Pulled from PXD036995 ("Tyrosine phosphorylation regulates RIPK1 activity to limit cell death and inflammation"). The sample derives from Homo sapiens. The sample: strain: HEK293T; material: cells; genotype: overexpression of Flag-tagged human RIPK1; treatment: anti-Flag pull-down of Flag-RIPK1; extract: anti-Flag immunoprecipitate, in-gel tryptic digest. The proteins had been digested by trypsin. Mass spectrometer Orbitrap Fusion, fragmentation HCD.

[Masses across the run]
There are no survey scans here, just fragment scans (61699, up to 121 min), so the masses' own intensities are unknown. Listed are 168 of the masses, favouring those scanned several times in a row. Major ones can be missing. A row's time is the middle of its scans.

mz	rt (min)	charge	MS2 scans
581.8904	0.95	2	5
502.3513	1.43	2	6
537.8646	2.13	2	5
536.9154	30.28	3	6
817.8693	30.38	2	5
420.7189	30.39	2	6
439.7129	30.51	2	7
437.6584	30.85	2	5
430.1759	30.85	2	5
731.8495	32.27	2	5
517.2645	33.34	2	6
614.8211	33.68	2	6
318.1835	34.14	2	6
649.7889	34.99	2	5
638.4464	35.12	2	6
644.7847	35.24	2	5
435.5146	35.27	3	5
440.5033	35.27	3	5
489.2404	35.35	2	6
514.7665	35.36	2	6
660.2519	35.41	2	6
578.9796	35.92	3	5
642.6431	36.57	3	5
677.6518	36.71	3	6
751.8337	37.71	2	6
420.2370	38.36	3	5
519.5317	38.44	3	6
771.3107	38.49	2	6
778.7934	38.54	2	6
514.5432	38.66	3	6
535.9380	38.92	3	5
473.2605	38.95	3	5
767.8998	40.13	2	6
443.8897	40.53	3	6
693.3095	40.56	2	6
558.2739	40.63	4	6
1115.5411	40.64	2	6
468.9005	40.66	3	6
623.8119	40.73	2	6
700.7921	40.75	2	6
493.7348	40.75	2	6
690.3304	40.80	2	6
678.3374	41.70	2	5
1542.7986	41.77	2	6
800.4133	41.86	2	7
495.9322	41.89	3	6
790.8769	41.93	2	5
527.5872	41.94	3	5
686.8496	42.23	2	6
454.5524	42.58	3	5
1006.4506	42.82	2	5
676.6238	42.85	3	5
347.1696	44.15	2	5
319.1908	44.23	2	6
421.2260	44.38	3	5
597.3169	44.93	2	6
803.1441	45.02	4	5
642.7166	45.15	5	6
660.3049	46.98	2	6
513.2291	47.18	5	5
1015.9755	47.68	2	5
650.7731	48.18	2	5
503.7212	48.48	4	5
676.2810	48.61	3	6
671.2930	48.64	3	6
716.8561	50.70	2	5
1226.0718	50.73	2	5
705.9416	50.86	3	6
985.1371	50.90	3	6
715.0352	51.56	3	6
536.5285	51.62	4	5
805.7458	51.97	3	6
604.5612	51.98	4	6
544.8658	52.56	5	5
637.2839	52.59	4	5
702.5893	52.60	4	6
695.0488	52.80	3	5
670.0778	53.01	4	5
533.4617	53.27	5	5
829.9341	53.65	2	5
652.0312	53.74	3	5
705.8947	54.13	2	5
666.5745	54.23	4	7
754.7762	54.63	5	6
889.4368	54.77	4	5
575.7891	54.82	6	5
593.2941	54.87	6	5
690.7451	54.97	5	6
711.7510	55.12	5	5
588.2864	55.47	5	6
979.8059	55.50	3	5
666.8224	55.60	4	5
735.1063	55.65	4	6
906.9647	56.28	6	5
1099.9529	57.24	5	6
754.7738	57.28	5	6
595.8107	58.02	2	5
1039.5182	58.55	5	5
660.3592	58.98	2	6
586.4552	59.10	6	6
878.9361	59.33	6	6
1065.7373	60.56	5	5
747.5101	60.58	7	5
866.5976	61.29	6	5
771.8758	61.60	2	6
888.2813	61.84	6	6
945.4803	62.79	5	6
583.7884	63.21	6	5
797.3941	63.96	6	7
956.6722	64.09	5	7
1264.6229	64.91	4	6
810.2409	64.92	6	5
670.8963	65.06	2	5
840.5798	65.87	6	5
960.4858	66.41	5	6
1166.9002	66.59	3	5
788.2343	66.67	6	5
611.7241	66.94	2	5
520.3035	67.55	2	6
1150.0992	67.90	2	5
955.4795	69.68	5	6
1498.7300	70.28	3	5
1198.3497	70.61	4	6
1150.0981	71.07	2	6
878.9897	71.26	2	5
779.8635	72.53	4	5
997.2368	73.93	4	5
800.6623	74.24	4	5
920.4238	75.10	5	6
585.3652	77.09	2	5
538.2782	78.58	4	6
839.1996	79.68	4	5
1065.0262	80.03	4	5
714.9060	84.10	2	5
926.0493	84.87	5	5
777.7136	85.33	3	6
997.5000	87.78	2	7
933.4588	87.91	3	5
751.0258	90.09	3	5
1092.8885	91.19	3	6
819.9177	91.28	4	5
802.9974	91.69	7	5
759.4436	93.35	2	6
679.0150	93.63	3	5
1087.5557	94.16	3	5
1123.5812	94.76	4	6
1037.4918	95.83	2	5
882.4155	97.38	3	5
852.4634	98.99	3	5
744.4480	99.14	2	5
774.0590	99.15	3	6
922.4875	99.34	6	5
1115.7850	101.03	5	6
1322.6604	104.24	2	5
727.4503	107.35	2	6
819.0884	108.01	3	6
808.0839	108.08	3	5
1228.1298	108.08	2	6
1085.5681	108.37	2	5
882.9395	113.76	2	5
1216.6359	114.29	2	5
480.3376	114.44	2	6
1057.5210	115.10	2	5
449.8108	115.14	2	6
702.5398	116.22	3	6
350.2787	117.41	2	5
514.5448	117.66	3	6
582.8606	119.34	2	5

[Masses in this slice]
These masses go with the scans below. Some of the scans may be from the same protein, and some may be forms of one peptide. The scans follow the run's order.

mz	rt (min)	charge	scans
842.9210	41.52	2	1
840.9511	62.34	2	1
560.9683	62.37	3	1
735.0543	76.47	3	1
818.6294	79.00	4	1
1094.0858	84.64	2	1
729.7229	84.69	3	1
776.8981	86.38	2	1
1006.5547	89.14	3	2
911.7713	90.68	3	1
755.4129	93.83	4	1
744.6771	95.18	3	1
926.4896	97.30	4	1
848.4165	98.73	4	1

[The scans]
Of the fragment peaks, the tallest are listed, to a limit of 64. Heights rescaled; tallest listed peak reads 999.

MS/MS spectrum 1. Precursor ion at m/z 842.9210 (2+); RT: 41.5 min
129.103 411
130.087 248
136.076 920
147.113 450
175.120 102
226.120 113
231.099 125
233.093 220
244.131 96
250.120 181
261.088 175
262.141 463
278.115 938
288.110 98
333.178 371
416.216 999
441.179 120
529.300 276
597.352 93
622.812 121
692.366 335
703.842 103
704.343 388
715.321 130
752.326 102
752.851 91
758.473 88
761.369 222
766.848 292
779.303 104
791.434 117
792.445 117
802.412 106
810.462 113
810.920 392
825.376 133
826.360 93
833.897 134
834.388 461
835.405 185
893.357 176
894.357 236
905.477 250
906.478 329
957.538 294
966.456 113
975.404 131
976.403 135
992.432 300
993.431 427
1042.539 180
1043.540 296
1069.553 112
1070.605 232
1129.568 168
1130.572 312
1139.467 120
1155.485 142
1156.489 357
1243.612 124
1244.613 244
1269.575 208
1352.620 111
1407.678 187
Candidate: DQM[+15.9949]SHLFNVAHTLR
Est. probability: 0.90
Explained peaks: 834.39 precursor-NH3++; 810.92 precursor-CH4SO++; 957.54 y8; 1070.61 y9; 833.90 precursor-H2O++; 792.45 y7-H2O; 810.46 y7; 175.12 y1; 597.35 y5

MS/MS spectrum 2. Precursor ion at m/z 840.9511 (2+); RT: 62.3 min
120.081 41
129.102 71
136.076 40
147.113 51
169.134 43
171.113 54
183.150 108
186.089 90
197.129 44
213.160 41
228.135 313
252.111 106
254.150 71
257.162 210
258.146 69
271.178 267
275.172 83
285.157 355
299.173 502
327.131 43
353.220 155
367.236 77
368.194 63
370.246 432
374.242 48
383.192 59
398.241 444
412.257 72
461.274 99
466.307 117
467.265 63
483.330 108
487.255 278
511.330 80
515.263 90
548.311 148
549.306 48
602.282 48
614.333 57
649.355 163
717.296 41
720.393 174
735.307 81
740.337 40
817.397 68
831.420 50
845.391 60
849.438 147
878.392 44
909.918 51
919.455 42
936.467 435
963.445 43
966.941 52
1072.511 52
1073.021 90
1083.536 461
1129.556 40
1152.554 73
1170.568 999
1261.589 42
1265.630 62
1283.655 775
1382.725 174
Candidate: LGGAVLSFSEATSSVQK
Est. probability: 0.99
Explained peaks: 1170.57 y11; 1283.66 y12; 299.17 b4; 1083.54 y10; 398.24 b5; 936.47 y9; 370.25 a5; 285.16 internal-GGAV; 228.14 b3; 271.18 a4; 257.16 y2-H2O; 1382.73 y13; 720.39 y7; 649.36 y6; 548.31 y5; 849.44 y8; 483.33 a6; 461.27 y4; 186.09 internal-GGA; 275.17 y2; 511.33 b6; 1152.55 y11-H2O; 129.10 y1-H2O; 258.15 y2-NH3; 171.11 b2; 147.11 y1; 831.42 y8-H2O; 374.24 y3; 213.16 internal-VL; 120.08 imm F

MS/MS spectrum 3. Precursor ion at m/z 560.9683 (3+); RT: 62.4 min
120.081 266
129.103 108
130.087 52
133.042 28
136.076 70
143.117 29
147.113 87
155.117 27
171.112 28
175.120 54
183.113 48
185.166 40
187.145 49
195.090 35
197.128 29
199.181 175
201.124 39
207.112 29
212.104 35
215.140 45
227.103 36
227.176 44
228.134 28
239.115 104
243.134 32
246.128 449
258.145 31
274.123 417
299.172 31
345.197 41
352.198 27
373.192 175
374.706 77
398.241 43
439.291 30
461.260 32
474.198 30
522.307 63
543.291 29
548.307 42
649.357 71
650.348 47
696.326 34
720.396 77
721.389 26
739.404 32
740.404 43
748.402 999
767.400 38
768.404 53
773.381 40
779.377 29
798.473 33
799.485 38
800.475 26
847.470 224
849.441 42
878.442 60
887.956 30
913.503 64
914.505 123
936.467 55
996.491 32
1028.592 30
The same neutral mass as scan 2, in a different charge state and at about the same time. Recurring here: scan 2's b4, b5, y1, y5, y6, y7, y8 and y9.
Candidate: LGGAVLSFSEATSSVQK
Est. probability: 0.99
Explained peaks: 120.08 imm F; 129.10 y1-H2O; 147.11 y1; 720.40 y7; 649.36 y6; 936.47 y9; 130.09 y1-NH3; 398.24 b5; 849.44 y8; 548.31 y5; 299.17 b4; 258.15 y2-NH3; 143.12 a2; 228.13 b3; 171.11 b2

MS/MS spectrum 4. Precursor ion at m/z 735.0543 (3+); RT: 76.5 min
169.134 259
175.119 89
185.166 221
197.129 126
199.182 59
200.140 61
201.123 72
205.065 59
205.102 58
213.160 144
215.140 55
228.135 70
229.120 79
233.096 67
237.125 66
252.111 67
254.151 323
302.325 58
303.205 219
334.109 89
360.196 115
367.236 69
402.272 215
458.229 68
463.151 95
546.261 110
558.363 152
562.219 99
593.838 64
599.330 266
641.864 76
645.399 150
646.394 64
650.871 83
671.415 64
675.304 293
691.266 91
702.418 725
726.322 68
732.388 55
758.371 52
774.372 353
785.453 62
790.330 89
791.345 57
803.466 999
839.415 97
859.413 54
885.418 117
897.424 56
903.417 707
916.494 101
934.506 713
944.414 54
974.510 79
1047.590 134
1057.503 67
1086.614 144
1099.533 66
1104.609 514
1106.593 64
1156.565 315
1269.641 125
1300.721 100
Candidate: VIM[+15.9949]GEEVEPVGLMTGSGVVGVK
Est. probability: 0.99
Explained peaks: 803.47 y9; 702.42 y8; 934.51 y10; 903.42 b8; 1104.61 y12; 774.37 b7; 254.15 internal-PVG; 1156.57 b11; 675.30 b6; 169.13 internal-PV-CO; 185.17 a2; 303.21 y3; 402.27 y4; 558.36 y6; 645.40 y7; 213.16 b2; 1047.59 y11; 197.13 internal-PV; 1269.64 b12; 360.20 b3; 546.26 b5; 916.49 y10-H2O; 839.42 b8-CH4SO; 463.15 internal-M[+15.9949]GEE; 334.11 internal-M[+15.9949]GE; 650.87 y14++; 229.12 internal-EV; 641.86 y14-H2O++; 201.12 internal-EV-CO; 367.24 internal-PVGL; 233.10 internal-MT; 1099.53 b10; 785.45 y9-H2O; 205.07 internal-M[+15.9949]G; 205.10 internal-MT-CO

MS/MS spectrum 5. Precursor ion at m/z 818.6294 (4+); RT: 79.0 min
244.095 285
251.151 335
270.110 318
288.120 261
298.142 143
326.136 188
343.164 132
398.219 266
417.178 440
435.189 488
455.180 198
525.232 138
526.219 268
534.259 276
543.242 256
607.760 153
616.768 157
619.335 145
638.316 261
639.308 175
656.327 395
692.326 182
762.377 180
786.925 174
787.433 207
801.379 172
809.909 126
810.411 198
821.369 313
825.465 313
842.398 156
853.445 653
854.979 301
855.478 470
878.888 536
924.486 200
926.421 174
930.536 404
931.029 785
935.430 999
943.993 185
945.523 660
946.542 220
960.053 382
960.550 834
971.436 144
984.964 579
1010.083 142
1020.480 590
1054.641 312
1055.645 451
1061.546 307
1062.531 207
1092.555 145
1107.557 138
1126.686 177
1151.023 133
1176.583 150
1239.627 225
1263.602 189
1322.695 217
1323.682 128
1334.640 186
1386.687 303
Candidate: QDVEALWENM[+15.9949]AVIDC[+57.0215]FASDHAPHTLEEK
Est. probability: 0.99
Explained peaks: 935.43 y16++; 853.45 y7; 1020.48 y18++; 984.96 y17++; 878.89 y15++; 656.33 b6; 821.37 y14++; 1061.55 y9; 244.10 b2; 526.22 b5-NH3; 638.32 b6-H2O; 543.24 b5; 924.49 y8; 455.18 b4-NH3; 1263.60 y11; 326.14 b3-NH3; 1334.64 y12; 639.31 b6-NH3; 926.42 y16-H2O++; 842.40 b7; 1176.58 y10; 619.34 y5; 971.44 b8; 525.23 b5-H2O; 1151.02 y20++; 343.16 b3

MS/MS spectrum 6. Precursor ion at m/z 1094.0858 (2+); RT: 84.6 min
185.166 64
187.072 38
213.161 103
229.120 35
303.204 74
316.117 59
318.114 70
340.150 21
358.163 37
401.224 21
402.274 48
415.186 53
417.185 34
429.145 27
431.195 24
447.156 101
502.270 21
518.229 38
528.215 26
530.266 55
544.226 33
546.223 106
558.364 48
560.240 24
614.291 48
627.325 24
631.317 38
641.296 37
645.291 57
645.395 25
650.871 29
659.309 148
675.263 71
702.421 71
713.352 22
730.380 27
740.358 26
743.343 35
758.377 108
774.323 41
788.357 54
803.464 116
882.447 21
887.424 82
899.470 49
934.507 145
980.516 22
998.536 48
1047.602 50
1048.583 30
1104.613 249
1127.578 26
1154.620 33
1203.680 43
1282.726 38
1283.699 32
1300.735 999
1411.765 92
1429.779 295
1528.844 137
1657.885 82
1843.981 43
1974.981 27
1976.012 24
Against scan 4, the neutral mass is about 15.98 Da lighter. Shared peaks include scan 4's y4, y6, y7, y8, y9, y10, y12 and y14++. Shifted by that mass: that scan's b5 to 530.27, b6 to 659.31, b7 to 758.38, b8 to 887.42.
Candidate: VIMGEEVEPVGLMTGSGVVGVK
Est. probability: 0.99
Explained peaks: 1300.74 y14; 1429.78 y15; 1104.61 y12; 659.31 b6; 934.51 y10; 1528.84 y16; 803.46 y9; 758.38 b7; 213.16 b2; 447.16 internal-MGEE; 1411.77 y15-H2O; 887.42 b8; 1657.89 y17; 303.20 y3; 702.42 y8; 318.11 internal-MGE; 185.17 a2; 316.12 internal-GEE; 530.27 b5; 415.19 internal-GEEV; 402.27 y4; 558.36 y6; 1203.68 y13; 1282.73 y14-H2O; 187.07 internal-GE; 631.32 a6; 358.16 internal-EEV; 641.30 b6-H2O; 229.12 internal-EV; 1283.70 y14-NH3; 650.87 y14++; 1974.98 y20; 730.38 a7; 645.40 y7; 431.20 internal-IMGE; 401.22 b4; 502.27 a5; 340.15 internal-EEV-H2O

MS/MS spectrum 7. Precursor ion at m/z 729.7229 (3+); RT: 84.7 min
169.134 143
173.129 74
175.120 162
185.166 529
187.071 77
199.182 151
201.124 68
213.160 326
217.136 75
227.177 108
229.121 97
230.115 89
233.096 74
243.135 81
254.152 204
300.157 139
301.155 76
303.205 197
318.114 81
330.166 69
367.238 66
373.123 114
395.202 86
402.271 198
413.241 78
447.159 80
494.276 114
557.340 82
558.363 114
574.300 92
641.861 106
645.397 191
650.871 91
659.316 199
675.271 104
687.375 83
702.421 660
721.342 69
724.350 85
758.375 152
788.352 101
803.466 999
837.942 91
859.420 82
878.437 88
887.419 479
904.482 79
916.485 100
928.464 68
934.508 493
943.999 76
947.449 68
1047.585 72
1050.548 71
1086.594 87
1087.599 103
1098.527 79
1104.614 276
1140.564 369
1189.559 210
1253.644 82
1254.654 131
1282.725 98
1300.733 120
The same neutral mass as scan 6, in a different charge state and at about the same time. The peaks in common include that scan's y6, y7, y8, y9, y10, y12, y14 and y14++.
Candidate: VIMGEEVEPVGLMTGSGVVGVK
Est. probability: 0.99
Explained peaks: 803.47 y9; 702.42 y8; 185.17 a2; 934.51 y10; 887.42 b8; 1140.56 b11; 213.16 b2; 1104.61 y12; 254.15 internal-PVG; 659.32 b6; 402.27 y4; 303.21 y3; 645.40 y7; 758.38 b7; 1300.73 y14; 558.36 y6; 641.86 y14-H2O++; 1087.60 y12-NH3; 916.49 y10-H2O; 1282.73 y14-H2O; 229.12 internal-EV; 650.87 y14++; 1086.59 y12-H2O; 1253.64 b12; 318.11 internal-MGE; 447.16 internal-MGEE; 187.07 internal-GE; 301.16 internal-GSGV; 233.10 internal-MT; 1047.59 y11; 201.12 internal-EV-CO; 367.24 internal-PVGL

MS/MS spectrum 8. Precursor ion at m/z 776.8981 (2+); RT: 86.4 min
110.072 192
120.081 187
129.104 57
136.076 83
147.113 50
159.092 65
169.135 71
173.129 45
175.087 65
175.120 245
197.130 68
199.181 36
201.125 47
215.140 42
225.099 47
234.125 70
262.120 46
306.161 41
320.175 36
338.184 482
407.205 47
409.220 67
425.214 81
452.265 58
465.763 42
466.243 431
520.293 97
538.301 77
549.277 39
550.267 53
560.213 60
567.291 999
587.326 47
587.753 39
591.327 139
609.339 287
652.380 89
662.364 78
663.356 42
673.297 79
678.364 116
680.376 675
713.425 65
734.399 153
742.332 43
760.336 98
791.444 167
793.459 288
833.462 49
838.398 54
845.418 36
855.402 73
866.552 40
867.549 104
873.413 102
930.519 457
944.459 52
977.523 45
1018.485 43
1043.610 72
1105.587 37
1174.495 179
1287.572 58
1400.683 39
Candidate: TVHSLAC[+47.9847]LLTQYR
Est. probability: 0.85
Explained peaks: 567.29 y4; 680.38 y5; 338.18 b3; 466.24 y3; 793.46 y6; 609.34 b6; 175.12 y1; 110.07 imm H; 591.33 b6-H2O; 873.41 b8; 760.34 b7; 520.29 b5-H2O; 136.08 imm Y; 425.21 b4; 662.36 y5-H2O; 538.30 b5; 855.40 b8-H2O; 197.13 internal-LT-H2O; 409.22 internal-HSLA; 550.27 y4-NH3; 944.46 y7; 225.10 internal-HS; 407.21 b4-H2O; 201.13 b2; 173.13 a2; 215.14 internal-LT; 549.28 y4-H2O; 845.42 a8; 320.18 b3-H2O

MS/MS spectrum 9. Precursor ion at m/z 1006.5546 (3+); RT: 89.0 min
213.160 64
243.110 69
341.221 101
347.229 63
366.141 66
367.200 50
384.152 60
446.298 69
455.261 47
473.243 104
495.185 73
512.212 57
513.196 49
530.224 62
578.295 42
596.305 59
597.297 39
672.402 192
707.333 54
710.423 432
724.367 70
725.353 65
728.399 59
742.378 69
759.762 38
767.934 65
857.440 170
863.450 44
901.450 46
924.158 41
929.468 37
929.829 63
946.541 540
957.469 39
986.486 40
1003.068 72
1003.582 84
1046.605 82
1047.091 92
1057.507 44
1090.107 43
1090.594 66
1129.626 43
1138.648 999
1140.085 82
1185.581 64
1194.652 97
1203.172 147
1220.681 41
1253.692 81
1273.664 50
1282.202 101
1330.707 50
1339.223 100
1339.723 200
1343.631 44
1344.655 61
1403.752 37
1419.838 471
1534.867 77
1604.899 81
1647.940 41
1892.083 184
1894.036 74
Candidate: LVQNGTEPSSLPFLDPNARPLVPEVSIK
Est. probability: 0.99
Explained peaks: 1138.65 y21++; 946.54 y17++; 1419.84 y13; 710.42 y13++; 1339.72 y25++ isotope; 672.40 y6; 1892.08 y17; 1203.17 y22++; 473.24 internal-PFLD; 341.22 b3; 1282.20 y24++; 1339.22 y25++; 1194.65 y22-NH3++; 1046.61 y19++; 1253.69 y23++; 1534.87 y14; 1003.07 y18++; 724.37 b7-H2O; 742.38 b7; 243.11 internal-QN; 446.30 y4; 725.35 b7-NH3; 767.93 y14++; 213.16 b2; 347.23 y3; 596.31 b6-NH3; 1273.66 y24-NH3++; 1330.71 y25-NH3++; 455.26 b4; 1090.11 y20++; 1129.63 y21-H2O++; 1647.94 y15

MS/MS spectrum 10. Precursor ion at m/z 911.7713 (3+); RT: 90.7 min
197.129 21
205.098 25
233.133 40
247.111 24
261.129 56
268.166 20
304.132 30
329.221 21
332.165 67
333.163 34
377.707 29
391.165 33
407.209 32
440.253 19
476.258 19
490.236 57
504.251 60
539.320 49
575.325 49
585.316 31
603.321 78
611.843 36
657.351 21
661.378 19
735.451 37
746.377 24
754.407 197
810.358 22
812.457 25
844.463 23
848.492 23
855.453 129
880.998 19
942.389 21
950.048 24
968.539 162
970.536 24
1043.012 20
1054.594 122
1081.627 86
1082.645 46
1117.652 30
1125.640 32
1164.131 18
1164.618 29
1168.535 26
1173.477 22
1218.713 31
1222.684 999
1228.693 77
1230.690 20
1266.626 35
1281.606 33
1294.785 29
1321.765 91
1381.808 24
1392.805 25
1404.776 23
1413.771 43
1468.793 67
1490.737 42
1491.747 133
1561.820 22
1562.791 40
Candidate: FGSTQEYEAC[+57.0215]FGQFILTPHIMTR
Est. probability: 0.90
Explained peaks: 754.41 y6; 968.54 y8; 855.45 y7; 1081.63 y9; 1228.69 y10; 1413.77 y12; 407.21 y3; 377.71 y6++; 205.10 b2; 657.35 y5; 942.39 b8; 476.26 y8-NH3++

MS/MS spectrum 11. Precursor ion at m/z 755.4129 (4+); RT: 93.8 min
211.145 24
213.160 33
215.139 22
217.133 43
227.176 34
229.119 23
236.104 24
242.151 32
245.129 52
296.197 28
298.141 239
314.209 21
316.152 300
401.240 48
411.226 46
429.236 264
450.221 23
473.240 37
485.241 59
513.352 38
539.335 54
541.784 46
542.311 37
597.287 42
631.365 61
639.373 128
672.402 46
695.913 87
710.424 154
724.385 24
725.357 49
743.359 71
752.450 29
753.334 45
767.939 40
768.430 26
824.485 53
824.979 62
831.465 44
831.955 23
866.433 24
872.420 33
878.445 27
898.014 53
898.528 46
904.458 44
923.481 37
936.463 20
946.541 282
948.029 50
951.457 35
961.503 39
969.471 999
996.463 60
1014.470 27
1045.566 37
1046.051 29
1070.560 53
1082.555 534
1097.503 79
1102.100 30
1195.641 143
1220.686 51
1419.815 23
Compared with scan 9, the neutral mass is about 0.98 Da heavier. The peaks in common include scan 9's b2, y6, y13, y13++, y14++ and y17++. Shifted by that mass: that scan's b7 to 743.36.
Candidate: LVQN[+0.9840]GTEPSSLPFLDPNARPLVPEVSIK
Est. probability: 0.80
Explained peaks: 946.54 y17++; 710.42 y13++; 743.36 b7; 631.37 y17+++; 996.46 b10-H2O; 898.01 y16++; 824.49 y15++; 725.36 b7-H2O; 672.40 y6; 597.29 b6-NH3; 767.94 y14++; 213.16 b2; 1014.47 b10; 1419.82 y13; 215.14 y4-NH3++

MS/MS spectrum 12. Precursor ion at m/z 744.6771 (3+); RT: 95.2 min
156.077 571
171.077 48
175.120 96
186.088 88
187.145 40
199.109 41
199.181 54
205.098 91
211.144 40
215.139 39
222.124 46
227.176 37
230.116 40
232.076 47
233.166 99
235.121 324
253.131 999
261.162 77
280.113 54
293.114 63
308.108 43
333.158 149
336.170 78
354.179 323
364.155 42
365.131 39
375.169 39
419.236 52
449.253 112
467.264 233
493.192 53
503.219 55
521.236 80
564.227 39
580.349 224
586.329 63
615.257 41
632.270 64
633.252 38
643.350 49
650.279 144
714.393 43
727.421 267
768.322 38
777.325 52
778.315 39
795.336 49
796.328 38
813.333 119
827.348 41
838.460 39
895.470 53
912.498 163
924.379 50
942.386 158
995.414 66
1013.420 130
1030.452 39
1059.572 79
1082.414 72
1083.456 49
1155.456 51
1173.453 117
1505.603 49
Compared with scan 10, the neutral mass is about 501.28 Da lighter. Recurring here: that scan's b2 and b8. Moved by the same mass: that scan's y6 to 253.13 (y2 here), y7 to 354.18 (y3 here), y8 to 467.26 (y4 here), y9 to 580.35 (y5 here), y10 to 727.42 (y6 here).
Candidate: FGSTQEYEAC[+57.0215]FGQFILTPH
Est. probability: 0.99
Explained peaks: 253.13 y2; 156.08 y1; 235.12 y2-H2O; 354.18 y3; 727.42 y6; 467.26 y4; 580.35 y5; 912.50 y8; 942.39 b8; 333.16 internal-FGQ; 650.28 b6; 1013.42 b9; 813.33 b7; 1173.45 b10; 449.25 y4-H2O; 233.17 internal-FI-CO; 205.10 b2; 186.09 internal-GQ; 521.24 b5; 1059.57 y9; 336.17 y3-H2O; 261.16 internal-FI; 995.41 b9-H2O; 632.27 b6-H2O; 293.11 internal-EY; 503.22 b5-H2O; 199.18 internal-IL-CO; 280.11 internal-C[+57.0215]F-CO; 493.19 internal-EYEA; 895.47 y8-NH3; 419.24 y7-H2O++; 1155.46 b10-H2O; 924.38 b8-H2O; 1505.60 b13; 795.34 b7-H2O; 232.08 internal-AC[+57.0215]; 308.11 internal-C[+57.0215]F; 199.11 internal-TP; 187.15 internal-LT-CO; 230.12 internal-TQ; 375.17 b4-H2O; 215.14 internal-LT; 838.46 y7-NH3; 365.13 internal-C[+57.0215]FG; 633.25 b6-NH3; 796.33 b7-NH3; 227.18 internal-IL

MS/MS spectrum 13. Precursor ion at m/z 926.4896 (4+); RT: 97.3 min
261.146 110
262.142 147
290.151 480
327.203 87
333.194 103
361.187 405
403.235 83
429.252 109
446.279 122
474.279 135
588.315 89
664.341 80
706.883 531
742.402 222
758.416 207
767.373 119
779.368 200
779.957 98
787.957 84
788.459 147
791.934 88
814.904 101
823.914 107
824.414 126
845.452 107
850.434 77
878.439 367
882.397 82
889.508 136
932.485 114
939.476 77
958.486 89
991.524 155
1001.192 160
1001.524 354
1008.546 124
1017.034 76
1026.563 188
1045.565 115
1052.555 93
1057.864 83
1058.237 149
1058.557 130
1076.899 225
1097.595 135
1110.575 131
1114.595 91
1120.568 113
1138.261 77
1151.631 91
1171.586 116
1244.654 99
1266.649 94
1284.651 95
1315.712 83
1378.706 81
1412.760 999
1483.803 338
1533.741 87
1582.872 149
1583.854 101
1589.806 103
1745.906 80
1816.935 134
Candidate: AAFALGGLGSGFASN[+0.9840]REELSALVAPAFAHTSQVLVDK
Est. probability: 0.75
Other candidates: AAFALGGLGSGFASNREELSALVAPAFAHTSQVLVDK as its M+1 isotope (0.05)
The extra dalton could be deamidation or an isotope peak.
Explained peaks (top candidate): 1412.76 y13; 706.88 y13++; 290.15 b3; 361.19 b4; 1001.52 b31+++; 1483.80 y14; 742.40 y14++; 758.42 b9; 1026.56 y9; 1582.87 y15; 788.46 y7; 262.14 y2; 889.51 y8; 474.28 b5; 1097.60 y10; 1110.58 b23++; 1008.55 y9-H2O; 446.28 a5; 1120.57 b13; 845.45 b10; 333.19 a4; 1244.65 y11; 588.32 b7; 791.93 y15++; 403.24 internal-AFAL; 1315.71 y12

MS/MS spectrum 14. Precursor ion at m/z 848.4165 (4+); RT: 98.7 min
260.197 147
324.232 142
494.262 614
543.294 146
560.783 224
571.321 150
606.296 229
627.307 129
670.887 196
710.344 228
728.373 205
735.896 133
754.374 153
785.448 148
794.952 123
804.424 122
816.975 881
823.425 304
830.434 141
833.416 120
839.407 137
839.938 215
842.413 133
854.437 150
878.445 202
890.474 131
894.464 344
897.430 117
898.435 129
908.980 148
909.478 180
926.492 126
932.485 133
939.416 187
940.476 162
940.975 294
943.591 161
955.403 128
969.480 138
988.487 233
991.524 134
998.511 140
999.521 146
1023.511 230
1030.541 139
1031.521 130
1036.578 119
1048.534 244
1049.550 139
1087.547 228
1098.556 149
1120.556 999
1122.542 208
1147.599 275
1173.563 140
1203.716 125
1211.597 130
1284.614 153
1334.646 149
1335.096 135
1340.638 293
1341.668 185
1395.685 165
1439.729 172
Candidate: GQPFGAAVSTAGEVVFQTGM[+15.9949]VGYPEALTDPSYK
Est. probability: 0.90
Explained peaks: 1120.56 y10; 494.26 y4; 894.46 y8; 823.43 y7; 1340.64 y12; 1023.51 y9; 710.34 y6; 560.78 y10++; 728.37 b8; 1439.73 y13; 543.29 internal-PFGAAV; 1173.56 b13; 969.48 b11-H2O; 627.31 internal-PEALTD; 898.44 b10-H2O

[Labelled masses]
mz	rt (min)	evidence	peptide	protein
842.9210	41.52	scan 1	DQM[+15.9949]SHLFNVAHTLR	CAD
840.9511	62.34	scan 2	LGGAVLSFSEATSSVQK	CAD
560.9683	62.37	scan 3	LGGAVLSFSEATSSVQK	CAD
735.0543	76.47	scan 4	VIM[+15.9949]GEEVEPVGLMTGSGVVGVK	CAD
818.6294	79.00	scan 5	QDVEALWENM[+15.9949]AVIDC[+57.0215]FASDHAPHTLEEK	CAD
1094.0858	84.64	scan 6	VIMGEEVEPVGLMTGSGVVGVK	CAD
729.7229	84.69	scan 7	VIMGEEVEPVGLMTGSGVVGVK	CAD
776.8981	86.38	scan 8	TVHSLAC[+47.9847]LLTQYR	CAD
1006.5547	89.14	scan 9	LVQNGTEPSSLPFLDPNARPLVPEVSIK	CAD
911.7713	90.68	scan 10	FGSTQEYEAC[+57.0215]FGQFILTPHIMTR	CAD
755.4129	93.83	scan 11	LVQN[+0.9840]GTEPSSLPFLDPNARPLVPEVSIK (uncertain)	CAD, if the peptide is right
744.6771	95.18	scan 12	FGSTQEYEAC[+57.0215]FGQFILTPH	CAD
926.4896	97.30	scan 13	AAFALGGLGSGFASN[+0.9840]REELSALVAPAFAHTSQVLVDK (uncertain)	CAD, if the peptide is right
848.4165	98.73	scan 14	GQPFGAAVSTAGEVVFQTGM[+15.9949]VGYPEALTDPSYK	CAD

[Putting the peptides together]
- Scans 1, 2, 3, 4, 5, 6, 7, 8, 9, 10, 12 and 14: 9 peptides of Multifunctional protein CAD (CAD, P27708). These scans cover residues 14-46, 138-165, 1241-1262, 1668-1695, 1935-1948, 1987-2003, 2086-2098 and 2152-2174 of its 2225 residues. Scans 11 and 13 may belong here too.